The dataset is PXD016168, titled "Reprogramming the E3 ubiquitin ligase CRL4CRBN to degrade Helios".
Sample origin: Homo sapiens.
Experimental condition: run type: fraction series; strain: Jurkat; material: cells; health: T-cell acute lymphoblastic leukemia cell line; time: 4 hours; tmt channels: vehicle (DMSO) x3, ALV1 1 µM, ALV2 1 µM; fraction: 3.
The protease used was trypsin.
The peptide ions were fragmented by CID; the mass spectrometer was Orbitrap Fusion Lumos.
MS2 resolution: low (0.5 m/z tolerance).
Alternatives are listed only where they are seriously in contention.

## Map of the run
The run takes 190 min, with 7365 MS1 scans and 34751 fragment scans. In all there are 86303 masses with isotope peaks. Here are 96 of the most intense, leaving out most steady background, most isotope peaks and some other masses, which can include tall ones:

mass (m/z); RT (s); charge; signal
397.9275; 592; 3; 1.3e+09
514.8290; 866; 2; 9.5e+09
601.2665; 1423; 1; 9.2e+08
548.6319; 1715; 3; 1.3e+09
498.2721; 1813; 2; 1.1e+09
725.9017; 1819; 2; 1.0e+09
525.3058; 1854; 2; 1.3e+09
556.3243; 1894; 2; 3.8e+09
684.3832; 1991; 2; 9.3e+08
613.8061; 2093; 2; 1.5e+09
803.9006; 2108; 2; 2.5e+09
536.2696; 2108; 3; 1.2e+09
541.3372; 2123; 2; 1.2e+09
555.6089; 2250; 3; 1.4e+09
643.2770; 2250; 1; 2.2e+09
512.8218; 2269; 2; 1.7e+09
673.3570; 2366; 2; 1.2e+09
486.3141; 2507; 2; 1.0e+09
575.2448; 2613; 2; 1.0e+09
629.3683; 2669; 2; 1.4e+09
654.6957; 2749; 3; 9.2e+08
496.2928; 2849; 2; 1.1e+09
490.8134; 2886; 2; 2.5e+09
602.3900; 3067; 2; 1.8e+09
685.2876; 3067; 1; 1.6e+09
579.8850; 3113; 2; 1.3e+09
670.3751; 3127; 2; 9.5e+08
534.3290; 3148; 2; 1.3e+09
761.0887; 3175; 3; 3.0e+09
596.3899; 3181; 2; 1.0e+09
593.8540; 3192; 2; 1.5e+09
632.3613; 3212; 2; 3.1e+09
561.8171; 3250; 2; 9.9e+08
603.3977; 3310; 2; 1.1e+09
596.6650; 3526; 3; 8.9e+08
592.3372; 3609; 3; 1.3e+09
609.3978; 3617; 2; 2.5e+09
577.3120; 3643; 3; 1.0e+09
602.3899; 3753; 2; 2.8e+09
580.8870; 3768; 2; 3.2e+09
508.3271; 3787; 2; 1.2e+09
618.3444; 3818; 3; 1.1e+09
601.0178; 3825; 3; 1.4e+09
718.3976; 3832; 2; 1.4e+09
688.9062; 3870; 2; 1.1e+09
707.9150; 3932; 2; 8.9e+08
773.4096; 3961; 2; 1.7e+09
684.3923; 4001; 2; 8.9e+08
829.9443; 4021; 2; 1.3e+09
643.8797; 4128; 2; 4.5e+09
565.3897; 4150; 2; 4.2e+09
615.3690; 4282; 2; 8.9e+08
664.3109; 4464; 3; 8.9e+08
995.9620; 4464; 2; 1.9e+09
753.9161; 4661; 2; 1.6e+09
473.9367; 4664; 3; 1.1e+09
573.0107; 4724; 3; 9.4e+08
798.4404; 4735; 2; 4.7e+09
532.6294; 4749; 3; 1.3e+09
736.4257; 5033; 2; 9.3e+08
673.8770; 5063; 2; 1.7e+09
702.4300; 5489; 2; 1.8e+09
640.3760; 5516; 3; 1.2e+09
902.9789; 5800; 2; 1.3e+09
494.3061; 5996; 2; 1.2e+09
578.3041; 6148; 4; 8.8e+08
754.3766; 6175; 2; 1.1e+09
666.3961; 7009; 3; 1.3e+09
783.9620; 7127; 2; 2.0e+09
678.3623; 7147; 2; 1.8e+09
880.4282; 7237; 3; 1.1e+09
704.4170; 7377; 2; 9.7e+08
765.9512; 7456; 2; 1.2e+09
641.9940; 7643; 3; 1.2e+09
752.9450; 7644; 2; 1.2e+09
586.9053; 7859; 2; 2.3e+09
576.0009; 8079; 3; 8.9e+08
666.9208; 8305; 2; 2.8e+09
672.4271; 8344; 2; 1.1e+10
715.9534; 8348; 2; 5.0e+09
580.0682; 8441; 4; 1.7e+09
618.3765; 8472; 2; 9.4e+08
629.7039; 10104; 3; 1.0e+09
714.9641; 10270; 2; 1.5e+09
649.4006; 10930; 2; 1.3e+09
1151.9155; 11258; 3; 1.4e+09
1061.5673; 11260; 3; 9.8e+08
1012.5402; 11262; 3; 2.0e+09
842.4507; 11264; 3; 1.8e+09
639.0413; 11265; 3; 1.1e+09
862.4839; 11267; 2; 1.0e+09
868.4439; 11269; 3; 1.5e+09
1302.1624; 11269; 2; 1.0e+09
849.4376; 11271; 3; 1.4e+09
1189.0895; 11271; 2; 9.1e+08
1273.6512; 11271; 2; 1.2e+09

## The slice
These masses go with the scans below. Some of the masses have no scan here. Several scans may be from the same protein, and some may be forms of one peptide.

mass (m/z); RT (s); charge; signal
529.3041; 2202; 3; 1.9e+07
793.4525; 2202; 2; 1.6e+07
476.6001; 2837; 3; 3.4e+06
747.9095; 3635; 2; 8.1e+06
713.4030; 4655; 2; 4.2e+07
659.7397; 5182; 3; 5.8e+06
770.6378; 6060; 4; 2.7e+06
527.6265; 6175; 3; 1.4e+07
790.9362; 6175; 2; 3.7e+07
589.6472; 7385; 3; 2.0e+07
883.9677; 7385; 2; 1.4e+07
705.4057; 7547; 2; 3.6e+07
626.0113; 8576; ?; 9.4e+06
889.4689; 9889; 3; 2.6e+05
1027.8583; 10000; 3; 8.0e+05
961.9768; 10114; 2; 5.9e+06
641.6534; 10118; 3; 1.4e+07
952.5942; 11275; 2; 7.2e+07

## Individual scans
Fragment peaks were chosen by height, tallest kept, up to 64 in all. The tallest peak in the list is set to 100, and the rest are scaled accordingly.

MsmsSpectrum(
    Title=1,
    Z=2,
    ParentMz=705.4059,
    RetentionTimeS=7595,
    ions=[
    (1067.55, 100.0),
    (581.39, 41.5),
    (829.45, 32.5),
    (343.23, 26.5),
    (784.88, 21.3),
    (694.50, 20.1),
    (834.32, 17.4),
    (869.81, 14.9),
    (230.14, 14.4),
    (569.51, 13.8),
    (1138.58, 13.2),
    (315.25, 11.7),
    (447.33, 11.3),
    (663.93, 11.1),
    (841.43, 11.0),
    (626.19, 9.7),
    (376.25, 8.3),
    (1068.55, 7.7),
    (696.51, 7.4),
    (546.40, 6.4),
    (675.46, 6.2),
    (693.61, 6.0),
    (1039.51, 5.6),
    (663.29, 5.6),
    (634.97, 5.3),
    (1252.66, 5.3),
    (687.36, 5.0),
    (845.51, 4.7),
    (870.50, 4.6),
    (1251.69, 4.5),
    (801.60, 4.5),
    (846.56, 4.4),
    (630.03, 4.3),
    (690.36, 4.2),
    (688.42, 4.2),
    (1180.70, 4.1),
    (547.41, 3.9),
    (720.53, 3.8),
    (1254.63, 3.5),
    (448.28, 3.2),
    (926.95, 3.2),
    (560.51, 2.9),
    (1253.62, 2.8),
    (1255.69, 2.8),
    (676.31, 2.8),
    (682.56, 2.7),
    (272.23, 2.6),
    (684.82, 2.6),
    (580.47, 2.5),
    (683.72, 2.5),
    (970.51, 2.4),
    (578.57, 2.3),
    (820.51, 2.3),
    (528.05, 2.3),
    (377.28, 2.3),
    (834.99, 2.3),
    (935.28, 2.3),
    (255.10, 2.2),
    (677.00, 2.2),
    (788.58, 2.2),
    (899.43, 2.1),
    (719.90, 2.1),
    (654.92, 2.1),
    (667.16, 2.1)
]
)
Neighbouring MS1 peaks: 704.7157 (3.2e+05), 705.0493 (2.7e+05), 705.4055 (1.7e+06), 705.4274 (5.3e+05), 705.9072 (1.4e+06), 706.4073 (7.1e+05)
Candidate: [TMT6plex]-LPEMEPLVPR
Reliability: 99%
Peak assignments:
1067.55,y(9)
581.39,y(5)
829.45,b(5)
343.23,b(1)
569.51,b(3)
1138.58,b(8)
315.25,a(1)
841.43,y(7)
1068.55,y(9) iso1
696.51,precursor-H2O++
1039.51,b(7)
272.23,y(2)
970.51,y(8)
255.10,y(2)-NH3

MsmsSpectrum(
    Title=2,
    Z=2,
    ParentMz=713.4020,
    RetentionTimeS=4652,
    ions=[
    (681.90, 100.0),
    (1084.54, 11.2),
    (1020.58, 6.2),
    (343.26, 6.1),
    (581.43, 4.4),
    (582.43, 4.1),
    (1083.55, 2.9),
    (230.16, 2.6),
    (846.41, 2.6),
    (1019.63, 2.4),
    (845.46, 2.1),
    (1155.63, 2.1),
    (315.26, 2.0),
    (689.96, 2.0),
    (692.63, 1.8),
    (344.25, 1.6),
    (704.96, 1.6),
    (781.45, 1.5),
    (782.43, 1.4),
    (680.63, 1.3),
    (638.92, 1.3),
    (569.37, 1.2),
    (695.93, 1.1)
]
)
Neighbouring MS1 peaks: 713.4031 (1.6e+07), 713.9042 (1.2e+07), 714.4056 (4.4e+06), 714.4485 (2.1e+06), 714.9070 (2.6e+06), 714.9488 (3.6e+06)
Against scan 1, the neutral mass is about 15.99 Da heavier. Shared peaks include that scan's b(1), b(3) and y(5). Shifted by that mass: scan 1's b(5) to 845.46, y(9) to 1083.55.
Candidate: [TMT6plex]-LPEM[Oxidation]EPLVPR
Reliability: 90%
Peak assignments:
343.26,b(1)
581.43,y(5)
1083.55,y(9)
845.46,b(5)
315.26,a(1)
569.37,b(3)

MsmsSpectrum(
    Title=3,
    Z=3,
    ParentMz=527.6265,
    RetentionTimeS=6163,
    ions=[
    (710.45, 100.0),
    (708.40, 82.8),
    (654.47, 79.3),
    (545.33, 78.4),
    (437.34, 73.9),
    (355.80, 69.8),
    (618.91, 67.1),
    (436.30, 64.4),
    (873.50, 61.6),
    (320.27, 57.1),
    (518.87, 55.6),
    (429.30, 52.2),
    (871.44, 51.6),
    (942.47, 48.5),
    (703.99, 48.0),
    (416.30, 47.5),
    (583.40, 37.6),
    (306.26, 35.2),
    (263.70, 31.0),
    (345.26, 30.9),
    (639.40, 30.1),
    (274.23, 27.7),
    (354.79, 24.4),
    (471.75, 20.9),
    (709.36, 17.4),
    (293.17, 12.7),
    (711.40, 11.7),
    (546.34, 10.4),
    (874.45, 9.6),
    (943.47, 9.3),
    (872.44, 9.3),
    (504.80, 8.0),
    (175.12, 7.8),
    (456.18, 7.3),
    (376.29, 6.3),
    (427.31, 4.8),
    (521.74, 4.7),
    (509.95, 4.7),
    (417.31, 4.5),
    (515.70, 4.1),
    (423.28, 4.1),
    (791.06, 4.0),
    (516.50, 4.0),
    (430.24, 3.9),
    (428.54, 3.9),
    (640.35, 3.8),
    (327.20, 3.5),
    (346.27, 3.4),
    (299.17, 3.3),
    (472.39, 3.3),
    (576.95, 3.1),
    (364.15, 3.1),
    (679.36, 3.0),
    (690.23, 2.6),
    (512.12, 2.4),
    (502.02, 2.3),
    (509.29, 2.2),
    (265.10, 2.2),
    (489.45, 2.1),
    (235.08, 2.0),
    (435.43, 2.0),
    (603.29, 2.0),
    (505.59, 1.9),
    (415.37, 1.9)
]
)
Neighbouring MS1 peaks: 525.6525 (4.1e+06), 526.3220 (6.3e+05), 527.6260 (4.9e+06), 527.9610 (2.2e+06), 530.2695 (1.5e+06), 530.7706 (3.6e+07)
Candidate: [TMT6plex]-AQPLAYYEAAVR
Reliability: 99%
Peak assignments:
710.45,b(5)
708.40,y(6)
654.47,b(10)++
545.33,y(5)
437.34,b(6)++
618.91,b(9)++
436.30,y(7)++
873.50,b(6)
518.87,b(7)++
429.30,b(2)
871.44,y(7)
942.47,y(8)
703.99,b(11)++
416.30,y(4)
583.40,b(8)++
345.26,y(3)
639.40,b(4)
274.23,y(2)
354.79,y(6)++
471.75,y(8)++
709.36,y(6) iso1
711.40,b(5) iso1
546.34,y(5) iso1
874.45,b(6) iso1
943.47,y(8) iso1
872.44,y(7) iso1
175.12,y(1)
427.31,y(7)-H2O++
509.95,b(7)-H2O++
417.31,y(4) iso1
430.24,b(2) iso1
640.35,b(4) iso1
327.20,y(3)-H2O
576.95,y(10)++
509.29,b(3)-NH3

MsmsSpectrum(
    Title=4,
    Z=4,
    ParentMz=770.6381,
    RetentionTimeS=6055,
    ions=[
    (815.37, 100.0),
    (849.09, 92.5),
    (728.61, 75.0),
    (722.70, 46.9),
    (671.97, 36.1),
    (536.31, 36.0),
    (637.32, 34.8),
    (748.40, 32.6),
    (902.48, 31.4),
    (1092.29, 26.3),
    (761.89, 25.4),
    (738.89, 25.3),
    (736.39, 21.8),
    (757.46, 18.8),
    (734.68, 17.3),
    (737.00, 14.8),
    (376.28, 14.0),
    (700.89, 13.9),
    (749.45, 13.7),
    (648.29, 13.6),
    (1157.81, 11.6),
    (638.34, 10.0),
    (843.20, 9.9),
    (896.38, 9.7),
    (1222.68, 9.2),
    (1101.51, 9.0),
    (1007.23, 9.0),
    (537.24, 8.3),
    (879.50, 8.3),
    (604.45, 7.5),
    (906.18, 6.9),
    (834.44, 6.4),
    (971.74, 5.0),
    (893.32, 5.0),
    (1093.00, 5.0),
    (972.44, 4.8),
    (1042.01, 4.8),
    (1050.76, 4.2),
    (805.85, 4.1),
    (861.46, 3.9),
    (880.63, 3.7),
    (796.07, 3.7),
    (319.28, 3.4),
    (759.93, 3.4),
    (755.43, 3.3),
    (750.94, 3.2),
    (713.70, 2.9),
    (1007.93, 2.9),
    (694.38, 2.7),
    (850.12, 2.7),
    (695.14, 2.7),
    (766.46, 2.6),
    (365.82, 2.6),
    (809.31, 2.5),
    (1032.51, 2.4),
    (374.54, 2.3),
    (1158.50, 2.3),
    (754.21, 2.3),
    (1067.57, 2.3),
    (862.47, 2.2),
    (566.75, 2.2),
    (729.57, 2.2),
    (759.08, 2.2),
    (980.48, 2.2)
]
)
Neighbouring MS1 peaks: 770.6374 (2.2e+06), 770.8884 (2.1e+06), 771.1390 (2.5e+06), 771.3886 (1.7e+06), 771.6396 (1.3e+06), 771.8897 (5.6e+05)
Candidate: [TMT6plex]-RRPGEAEEMADPELMASTLETC[Carbamidomethyl]K[TMT6plex]
Reliability: 99%
Peak assignments:
815.37,b(20)+++
849.09,b(21)+++ or b(13)++
671.97,b(16)+++
536.31,y(2)
637.32,y(3)
902.48,b(22)+++
1092.29,b(18)-H2O++ or y(17)++
736.39,b(11)++
734.68,b(18)+++
376.28,y(1)
700.89,b(17)+++
648.29,b(15)+++
1157.81,b(19)++
638.34,y(3) iso1
896.38,b(6)
1101.51,b(18)++
1007.23,b(16)++
537.24,y(2) iso1
879.50,y(5)
906.18,b(14)++
971.74,b(15)++
861.46,y(5)-H2O
880.63,y(5) iso1
319.28,y(3)++
1067.57,y(7)
980.48,y(6)

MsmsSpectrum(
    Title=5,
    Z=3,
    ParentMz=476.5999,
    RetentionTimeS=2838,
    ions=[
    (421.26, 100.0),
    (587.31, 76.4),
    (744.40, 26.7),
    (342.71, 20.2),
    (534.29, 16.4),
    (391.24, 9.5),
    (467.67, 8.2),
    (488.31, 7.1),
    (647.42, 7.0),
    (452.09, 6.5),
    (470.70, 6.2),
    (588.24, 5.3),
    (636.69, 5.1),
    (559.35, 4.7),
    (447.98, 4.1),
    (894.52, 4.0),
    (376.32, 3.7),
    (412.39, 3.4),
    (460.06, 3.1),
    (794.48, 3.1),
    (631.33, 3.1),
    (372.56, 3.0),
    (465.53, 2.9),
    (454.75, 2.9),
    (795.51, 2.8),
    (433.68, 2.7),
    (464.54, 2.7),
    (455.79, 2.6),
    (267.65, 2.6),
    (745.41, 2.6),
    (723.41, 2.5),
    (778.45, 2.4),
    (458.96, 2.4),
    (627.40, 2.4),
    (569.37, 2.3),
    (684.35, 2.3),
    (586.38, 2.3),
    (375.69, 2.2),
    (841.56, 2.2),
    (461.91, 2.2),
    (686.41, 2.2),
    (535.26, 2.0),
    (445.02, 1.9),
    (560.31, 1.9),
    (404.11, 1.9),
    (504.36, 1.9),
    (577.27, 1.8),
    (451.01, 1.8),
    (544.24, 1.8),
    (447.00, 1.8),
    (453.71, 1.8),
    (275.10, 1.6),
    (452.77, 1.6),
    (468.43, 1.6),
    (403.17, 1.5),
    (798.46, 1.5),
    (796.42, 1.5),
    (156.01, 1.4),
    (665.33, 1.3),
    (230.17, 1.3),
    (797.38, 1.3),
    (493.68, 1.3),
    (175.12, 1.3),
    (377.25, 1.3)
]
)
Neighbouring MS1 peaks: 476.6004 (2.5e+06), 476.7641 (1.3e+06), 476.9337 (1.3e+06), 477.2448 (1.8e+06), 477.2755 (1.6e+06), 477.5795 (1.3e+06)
Candidate: [TMT6plex]-EEVPPILQHH
Reliability: 99%
Peak assignments:
421.26,y(3) or y(7)++
587.31,b(3)
744.40,y(6)
342.71,b(4)++
534.29,y(4)
391.24,b(5)++
488.31,b(2)
647.42,y(5)
588.24,b(3) iso1
894.52,b(6)
267.65,y(4)++
745.41,y(6) iso1
569.37,b(3)-H2O
684.35,b(4)
841.56,y(7)
535.26,y(4) iso1

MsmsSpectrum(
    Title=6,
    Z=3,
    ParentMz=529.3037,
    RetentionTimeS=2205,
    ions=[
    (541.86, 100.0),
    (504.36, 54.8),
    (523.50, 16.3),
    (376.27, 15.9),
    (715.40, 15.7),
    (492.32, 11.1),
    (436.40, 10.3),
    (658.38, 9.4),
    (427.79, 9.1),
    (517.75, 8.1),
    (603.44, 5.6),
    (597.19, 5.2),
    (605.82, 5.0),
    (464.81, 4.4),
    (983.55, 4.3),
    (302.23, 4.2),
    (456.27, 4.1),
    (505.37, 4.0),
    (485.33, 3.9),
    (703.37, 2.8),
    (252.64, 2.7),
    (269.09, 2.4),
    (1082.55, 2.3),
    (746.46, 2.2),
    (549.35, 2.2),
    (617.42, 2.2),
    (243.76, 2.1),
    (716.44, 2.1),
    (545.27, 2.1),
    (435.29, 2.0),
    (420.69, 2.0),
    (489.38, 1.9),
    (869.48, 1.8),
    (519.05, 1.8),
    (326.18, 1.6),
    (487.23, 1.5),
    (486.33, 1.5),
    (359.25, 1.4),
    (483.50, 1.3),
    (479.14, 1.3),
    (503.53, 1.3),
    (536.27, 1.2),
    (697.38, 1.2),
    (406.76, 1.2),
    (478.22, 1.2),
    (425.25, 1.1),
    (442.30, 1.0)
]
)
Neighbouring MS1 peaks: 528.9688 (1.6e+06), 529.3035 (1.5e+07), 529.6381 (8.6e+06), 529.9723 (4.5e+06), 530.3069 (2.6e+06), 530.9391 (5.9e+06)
Candidate: [TMT6plex]-GEELGPGNVQK[TMT6plex]
Reliability: 99%
Peak assignments:
541.86,b(9)++
504.36,y(2)
523.50,precursor-H2O+++
376.27,y(1)
715.40,b(5)
492.32,b(8)++
436.40,y(6)++
658.38,b(4)
603.44,y(3)
605.82,b(10)++
464.81,y(7)++
983.55,b(8)
302.23,y(3)++
505.37,y(2) iso1
252.64,y(2)++
1082.55,b(9)
716.44,b(5) iso1
545.27,b(3)
435.29,b(7)++
869.48,b(7)

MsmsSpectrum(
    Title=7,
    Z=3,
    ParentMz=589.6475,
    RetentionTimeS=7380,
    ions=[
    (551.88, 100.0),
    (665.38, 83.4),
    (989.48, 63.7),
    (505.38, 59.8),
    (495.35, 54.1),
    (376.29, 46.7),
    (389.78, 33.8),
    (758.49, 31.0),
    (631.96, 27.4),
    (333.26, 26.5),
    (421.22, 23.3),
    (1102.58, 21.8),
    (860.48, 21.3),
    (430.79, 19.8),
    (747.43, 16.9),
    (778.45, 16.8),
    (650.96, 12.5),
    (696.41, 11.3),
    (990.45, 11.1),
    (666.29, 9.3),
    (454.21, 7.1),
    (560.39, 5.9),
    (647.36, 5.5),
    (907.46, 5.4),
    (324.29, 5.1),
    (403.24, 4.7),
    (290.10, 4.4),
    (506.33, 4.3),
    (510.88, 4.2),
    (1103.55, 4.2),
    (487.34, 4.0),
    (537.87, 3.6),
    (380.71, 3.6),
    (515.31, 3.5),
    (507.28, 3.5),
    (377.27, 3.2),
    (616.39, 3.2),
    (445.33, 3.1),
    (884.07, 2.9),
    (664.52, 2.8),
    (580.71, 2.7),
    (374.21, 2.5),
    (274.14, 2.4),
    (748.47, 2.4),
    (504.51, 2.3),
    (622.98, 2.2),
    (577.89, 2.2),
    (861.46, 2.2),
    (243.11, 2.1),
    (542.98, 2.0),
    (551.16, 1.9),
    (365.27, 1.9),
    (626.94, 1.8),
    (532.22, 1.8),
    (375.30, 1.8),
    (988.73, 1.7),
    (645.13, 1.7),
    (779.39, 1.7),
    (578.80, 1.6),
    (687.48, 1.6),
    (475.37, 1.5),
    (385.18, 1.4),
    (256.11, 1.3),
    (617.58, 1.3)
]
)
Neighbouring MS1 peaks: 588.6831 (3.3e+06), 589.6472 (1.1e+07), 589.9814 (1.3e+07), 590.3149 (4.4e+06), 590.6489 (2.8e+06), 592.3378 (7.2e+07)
Candidate: [TMT6plex]-PGMTMIEIC[Carbamidomethyl]EK[TMT6plex]
Reliability: 99%
Peak assignments:
551.88,b(8)++
665.38,y(3)
989.48,b(7)
505.38,y(2)
495.35,b(7)++
376.29,y(1)
389.78,y(4)++
631.96,b(9)++
333.26,y(3)++
1102.58,b(8)
860.48,b(6)
430.79,b(6)++
747.43,b(5)
778.45,y(4)
696.41,b(10)++
990.45,b(7) iso1
666.29,y(3) iso1
454.21,y(5)++
647.36,y(3)-H2O
907.46,y(5)
506.33,y(2) iso1
510.88,y(6)++
1103.55,b(8) iso1
515.31,b(3)
377.27,y(1) iso1
616.39,b(4)
445.33,y(5)-H2O++
374.21,b(5)++
748.47,b(5) iso1
622.98,b(9)-H2O++
861.46,b(6) iso1
542.98,b(8)-H2O++
779.39,y(4) iso1
617.58,b(4) iso1

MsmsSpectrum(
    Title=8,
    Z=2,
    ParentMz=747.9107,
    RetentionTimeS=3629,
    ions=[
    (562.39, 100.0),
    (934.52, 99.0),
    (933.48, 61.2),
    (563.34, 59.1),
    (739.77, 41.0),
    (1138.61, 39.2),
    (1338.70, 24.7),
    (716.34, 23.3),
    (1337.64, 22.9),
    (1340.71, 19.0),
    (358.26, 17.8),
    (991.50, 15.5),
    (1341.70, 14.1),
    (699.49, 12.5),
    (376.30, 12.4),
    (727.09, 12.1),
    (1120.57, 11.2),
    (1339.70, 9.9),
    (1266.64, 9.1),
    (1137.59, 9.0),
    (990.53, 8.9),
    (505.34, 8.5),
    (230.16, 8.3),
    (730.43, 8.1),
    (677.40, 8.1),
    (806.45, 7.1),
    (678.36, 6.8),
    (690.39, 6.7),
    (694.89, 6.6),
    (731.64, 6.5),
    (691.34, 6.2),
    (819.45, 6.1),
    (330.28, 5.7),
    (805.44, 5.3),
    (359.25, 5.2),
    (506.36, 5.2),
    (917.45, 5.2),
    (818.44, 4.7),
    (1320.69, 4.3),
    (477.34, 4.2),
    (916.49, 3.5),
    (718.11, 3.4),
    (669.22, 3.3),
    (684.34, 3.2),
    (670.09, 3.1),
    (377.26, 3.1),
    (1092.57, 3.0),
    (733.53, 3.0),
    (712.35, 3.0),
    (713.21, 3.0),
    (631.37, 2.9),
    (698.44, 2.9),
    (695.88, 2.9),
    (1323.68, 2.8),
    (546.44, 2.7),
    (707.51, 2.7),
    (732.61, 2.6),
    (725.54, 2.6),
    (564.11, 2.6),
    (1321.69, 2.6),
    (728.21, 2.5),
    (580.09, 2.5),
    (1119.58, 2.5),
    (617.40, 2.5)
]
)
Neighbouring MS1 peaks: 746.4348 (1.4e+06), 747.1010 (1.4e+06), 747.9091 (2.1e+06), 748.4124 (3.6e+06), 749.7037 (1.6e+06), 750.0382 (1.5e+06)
Candidate: [TMT6plex]-QFGQQDWK[TMT6plex]
Reliability: 99%
Peak assignments:
562.39,y(2)
933.48,y(5)
739.77,precursor-NH3++
358.26,b(1)
376.30,y(1)
1120.57,y(7)-NH3
1137.59,y(7)
990.53,y(6)
505.34,b(2)
677.40,y(3)
690.39,b(4)
330.28,a(1)
805.44,y(4)
818.44,b(5)
477.34,a(2)
377.26,y(1) iso1

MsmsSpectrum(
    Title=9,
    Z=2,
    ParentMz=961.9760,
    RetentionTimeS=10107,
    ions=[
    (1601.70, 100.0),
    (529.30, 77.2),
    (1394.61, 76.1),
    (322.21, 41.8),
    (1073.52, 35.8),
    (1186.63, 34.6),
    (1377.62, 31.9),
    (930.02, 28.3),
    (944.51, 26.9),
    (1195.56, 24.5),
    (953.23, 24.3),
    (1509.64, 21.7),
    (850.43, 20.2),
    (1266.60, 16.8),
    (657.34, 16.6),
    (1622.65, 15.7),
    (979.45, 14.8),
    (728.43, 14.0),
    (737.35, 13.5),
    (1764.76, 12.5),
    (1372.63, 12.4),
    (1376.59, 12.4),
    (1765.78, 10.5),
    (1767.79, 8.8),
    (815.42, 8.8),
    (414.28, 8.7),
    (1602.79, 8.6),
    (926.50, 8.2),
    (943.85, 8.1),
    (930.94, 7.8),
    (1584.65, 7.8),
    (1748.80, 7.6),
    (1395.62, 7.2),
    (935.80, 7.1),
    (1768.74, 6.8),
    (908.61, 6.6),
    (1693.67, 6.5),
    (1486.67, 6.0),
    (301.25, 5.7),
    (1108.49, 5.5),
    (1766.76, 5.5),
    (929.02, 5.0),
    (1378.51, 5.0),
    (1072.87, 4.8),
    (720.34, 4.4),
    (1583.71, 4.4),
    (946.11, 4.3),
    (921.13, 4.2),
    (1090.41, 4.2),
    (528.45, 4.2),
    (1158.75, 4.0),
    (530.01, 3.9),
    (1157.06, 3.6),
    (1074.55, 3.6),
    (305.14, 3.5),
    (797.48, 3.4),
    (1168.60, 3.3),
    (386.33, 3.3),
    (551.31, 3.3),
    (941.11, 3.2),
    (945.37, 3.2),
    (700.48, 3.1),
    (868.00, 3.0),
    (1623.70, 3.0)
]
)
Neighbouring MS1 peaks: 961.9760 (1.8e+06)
Candidate: [TMT6plex]-ALDQASEEIWNDFR
Reliability: 99%
Peak assignments:
1601.70,b(12)
529.30,b(3)
1394.61,y(11)
322.21,y(2)
1073.52,b(8)
1186.63,b(9)
1377.62,y(11)-NH3
944.51,b(7)
1195.56,y(9)
953.23,precursor-H2O++
1509.64,y(12)
850.43,y(6)
1266.60,y(10)
657.34,b(4)
1622.65,y(13)
979.45,y(7)
728.43,b(5)
737.35,y(5)
1372.63,b(10)
1376.59,y(11)-H2O
815.42,b(6)
414.28,b(2)
1602.79,b(12) iso1
926.50,b(7)-H2O
1584.65,b(12)-NH3
1748.80,b(13)
1395.62,y(11) iso1
1486.67,b(11)
301.25,b(1)
1108.49,y(8)
1378.51,y(11)-NH3 iso1
720.34,y(5)-NH3
1583.71,b(12)-H2O
1090.41,y(8)-H2O
1074.55,b(8) iso1
305.14,y(2)-NH3
797.48,b(6)-H2O
1168.60,b(9)-H2O
386.33,a(2)
551.31,y(4)
945.37,b(7) iso1
700.48,a(5)
1623.70,y(13) iso1

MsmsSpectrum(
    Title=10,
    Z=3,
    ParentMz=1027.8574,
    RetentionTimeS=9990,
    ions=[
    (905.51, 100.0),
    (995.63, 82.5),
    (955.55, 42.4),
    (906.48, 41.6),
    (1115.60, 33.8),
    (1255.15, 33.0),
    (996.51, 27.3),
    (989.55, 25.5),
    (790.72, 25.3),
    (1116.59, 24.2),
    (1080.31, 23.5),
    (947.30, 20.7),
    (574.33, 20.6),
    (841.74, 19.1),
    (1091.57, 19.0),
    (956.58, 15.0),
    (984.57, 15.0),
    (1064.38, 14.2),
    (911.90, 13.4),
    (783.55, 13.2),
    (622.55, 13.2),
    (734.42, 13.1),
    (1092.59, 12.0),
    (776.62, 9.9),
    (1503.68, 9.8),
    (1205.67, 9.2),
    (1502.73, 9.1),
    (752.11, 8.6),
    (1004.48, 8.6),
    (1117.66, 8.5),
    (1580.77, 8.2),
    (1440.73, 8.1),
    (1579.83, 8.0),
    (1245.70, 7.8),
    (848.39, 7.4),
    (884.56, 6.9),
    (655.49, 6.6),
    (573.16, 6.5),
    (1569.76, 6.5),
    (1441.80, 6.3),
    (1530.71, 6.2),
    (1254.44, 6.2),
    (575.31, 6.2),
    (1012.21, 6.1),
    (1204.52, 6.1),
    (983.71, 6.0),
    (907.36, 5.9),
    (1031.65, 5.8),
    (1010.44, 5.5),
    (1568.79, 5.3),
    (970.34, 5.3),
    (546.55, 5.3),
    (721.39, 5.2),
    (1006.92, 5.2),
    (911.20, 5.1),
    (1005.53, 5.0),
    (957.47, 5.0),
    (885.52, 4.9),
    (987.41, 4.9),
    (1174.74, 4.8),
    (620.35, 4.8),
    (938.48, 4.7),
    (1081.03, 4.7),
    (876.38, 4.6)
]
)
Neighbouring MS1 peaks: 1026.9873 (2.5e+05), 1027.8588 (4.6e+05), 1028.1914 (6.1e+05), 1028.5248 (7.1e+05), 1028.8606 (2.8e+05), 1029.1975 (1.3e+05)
Candidate: [TMT6plex]-IQALQTAC[Carbamidomethyl]PDLQLS[Phospho]AASVGNC[Carbamidomethyl]PTK[TMT6plex]
Reliability: 95%
Peak assignments:
905.51,y(6)
995.63,precursor-H3PO4+++
955.55,b(7)
906.48,y(6) iso1
1115.60,b(8)
1116.59,b(8) iso1
1080.31,b(18)-H2O++
947.30,b(16)-H3PO4++
574.33,y(3)
841.74,b(13)++
1091.57,y(8)
956.58,b(7) iso1
1064.38,y(17)++
911.90,b(15)-H3PO4++
783.55,b(5)
734.42,y(4)
1092.59,y(8) iso1
1205.67,b(21)-H3PO4++ or y(20)-NH3++
1004.48,y(7)
1440.73,b(11)
1245.70,b(21)-H2O++
848.39,y(5)
884.56,b(6)
655.49,b(4)
1441.80,b(11) iso1
575.31,y(3) iso1
1568.79,b(12)
1005.53,y(7) iso1
885.52,b(6) iso1
1174.74,b(20)++
938.48,b(7)-NH3

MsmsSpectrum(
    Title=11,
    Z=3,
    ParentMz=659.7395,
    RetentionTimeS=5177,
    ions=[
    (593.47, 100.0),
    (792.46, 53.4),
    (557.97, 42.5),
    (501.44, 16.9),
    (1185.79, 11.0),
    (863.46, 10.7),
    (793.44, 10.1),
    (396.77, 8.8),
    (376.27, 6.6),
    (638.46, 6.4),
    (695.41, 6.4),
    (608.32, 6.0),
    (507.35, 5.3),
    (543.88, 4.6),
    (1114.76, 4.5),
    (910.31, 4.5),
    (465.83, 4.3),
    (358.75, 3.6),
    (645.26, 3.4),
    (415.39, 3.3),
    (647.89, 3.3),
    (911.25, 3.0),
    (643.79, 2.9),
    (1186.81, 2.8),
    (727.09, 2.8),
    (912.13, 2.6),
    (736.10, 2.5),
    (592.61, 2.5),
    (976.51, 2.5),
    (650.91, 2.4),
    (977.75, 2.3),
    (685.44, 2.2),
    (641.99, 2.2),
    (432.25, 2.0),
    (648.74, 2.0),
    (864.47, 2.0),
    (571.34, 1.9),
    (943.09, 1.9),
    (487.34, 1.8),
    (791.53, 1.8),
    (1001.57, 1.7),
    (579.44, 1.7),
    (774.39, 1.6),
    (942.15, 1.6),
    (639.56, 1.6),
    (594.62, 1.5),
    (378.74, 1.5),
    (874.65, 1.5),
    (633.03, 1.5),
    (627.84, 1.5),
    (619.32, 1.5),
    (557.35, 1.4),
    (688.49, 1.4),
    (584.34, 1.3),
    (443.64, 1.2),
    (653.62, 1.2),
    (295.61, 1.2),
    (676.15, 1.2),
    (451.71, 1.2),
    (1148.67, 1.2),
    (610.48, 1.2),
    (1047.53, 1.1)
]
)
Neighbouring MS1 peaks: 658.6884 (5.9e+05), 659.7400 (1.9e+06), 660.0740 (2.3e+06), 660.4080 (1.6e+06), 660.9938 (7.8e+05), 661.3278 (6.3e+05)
Candidate: [TMT6plex]-K[TMT6plex]EITALAPSTMK[TMT6plex]
Reliability: 99%
Peak assignments:
593.47,b(7)++
792.46,y(5)
557.97,b(6)++
501.44,b(5)++
1185.79,b(7)
863.46,y(6)
793.44,y(5) iso1
396.77,y(5)++
376.27,y(1)
695.41,y(4)
608.32,y(3)
507.35,y(2)
1114.76,b(6)
465.83,b(4)++
358.75,b(2)++
415.39,b(3)++
1186.81,b(7) iso1
727.09,b(10)-H2O++
736.10,b(10)++
976.51,y(7)
685.44,b(9)++
641.99,b(8)++
432.25,y(6)++
864.47,y(6) iso1
1148.67,y(9)

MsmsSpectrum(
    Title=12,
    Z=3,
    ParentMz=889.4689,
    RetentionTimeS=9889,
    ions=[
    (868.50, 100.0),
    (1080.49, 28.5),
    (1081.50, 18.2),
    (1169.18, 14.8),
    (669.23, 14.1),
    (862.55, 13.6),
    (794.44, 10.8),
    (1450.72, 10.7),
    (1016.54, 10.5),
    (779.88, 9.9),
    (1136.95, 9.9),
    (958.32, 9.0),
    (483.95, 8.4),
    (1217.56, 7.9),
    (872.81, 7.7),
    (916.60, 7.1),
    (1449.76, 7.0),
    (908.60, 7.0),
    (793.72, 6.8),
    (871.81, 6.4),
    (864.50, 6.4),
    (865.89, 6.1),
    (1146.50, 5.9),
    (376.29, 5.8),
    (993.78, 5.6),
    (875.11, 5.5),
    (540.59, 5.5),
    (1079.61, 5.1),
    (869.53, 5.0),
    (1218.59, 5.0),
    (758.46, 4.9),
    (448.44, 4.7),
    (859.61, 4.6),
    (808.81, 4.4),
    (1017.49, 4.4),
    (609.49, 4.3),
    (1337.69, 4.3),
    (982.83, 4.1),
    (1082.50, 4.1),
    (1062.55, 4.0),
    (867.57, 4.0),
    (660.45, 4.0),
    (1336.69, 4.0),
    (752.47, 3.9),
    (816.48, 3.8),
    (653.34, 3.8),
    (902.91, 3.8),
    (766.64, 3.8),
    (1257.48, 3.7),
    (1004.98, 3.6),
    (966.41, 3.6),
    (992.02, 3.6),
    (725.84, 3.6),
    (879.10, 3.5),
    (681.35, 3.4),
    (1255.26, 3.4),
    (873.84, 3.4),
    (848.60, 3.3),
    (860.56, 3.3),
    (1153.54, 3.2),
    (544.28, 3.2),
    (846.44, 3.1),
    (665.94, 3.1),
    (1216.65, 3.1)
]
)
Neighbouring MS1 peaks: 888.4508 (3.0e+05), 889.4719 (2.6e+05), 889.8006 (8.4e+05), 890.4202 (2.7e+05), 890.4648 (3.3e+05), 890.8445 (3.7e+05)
Candidate: [TMT6plex]-TPPQLEALQELHPYM[Oxidation]EGAQLR
Reliability: 90%
Peak assignments:
1080.49,y(9)
1081.50,y(9) iso1
669.23,b(10)++
794.44,y(13)++ or b(12)++
779.88,y(20)+++
483.95,b(7)++
1217.56,y(10)
1449.76,b(11)
1079.61,b(8)
1218.59,y(10) iso1
609.49,y(10)++
1336.69,b(10)
653.34,b(4)
766.64,b(5)
544.28,y(5)
665.94,y(11)++

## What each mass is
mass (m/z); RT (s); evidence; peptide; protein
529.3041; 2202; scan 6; [TMT6plex]-GEELGPGNVQK[TMT6plex]; MTCH2
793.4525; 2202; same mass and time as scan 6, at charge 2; [TMT6plex]-GEELGPGNVQK[TMT6plex]; MTCH2
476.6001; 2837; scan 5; [TMT6plex]-EEVPPILQHH; URB1
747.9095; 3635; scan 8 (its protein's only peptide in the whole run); [TMT6plex]-QFGQQDWK[TMT6plex]; MYBL2 (rests on one peptide)
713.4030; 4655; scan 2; [TMT6plex]-LPEM[Oxidation]EPLVPR; PCM1
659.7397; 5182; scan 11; [TMT6plex]-K[TMT6plex]EITALAPSTMK[TMT6plex]; ACTB (or a close relative)
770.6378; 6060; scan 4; [TMT6plex]-RRPGEAEEMADPELMASTLETC[Carbamidomethyl]K[TMT6plex]; URB1
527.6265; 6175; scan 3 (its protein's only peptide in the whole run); [TMT6plex]-AQPLAYYEAAVR; RPUSD2 (rests on one peptide)
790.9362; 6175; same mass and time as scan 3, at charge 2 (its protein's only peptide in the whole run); [TMT6plex]-AQPLAYYEAAVR; RPUSD2 (rests on one peptide)
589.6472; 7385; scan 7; [TMT6plex]-PGMTMIEIC[Carbamidomethyl]EK[TMT6plex]; METAP2
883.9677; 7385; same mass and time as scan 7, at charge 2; [TMT6plex]-PGMTMIEIC[Carbamidomethyl]EK[TMT6plex]; METAP2
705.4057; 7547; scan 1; [TMT6plex]-LPEMEPLVPR; PCM1
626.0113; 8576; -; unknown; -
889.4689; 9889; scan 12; [TMT6plex]-TPPQLEALQELHPYM[Oxidation]EGAQLR; URB1
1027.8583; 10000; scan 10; [TMT6plex]-IQALQTAC[Carbamidomethyl]PDLQLS[Phospho]AASVGNC[Carbamidomethyl]PTK[TMT6plex]; PCM1
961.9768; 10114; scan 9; [TMT6plex]-ALDQASEEIWNDFR; METAP2
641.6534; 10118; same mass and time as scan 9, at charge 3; [TMT6plex]-ALDQASEEIWNDFR; METAP2
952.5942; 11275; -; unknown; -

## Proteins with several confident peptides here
- Scans 1, 2 and 10: 2 peptides of Pericentriolar material 1 protein (PCM1, Q15154). These scans cover residues 763-786 and 1908-1917 of its 2024 residues.
- Scans 4, 5 and 12: 3 peptides of Nucleolar pre-ribosomal-associated protein 1 (URB1, O60287). These scans cover residues 595-604, 1101-1121 and 2034-2056 of its 2271 residues.
- Scans 7 and 9: 2 peptides of Methionine aminopeptidase 2 (METAP2, P50579). These scans cover residues 157-170 and 189-199 of its 478 residues.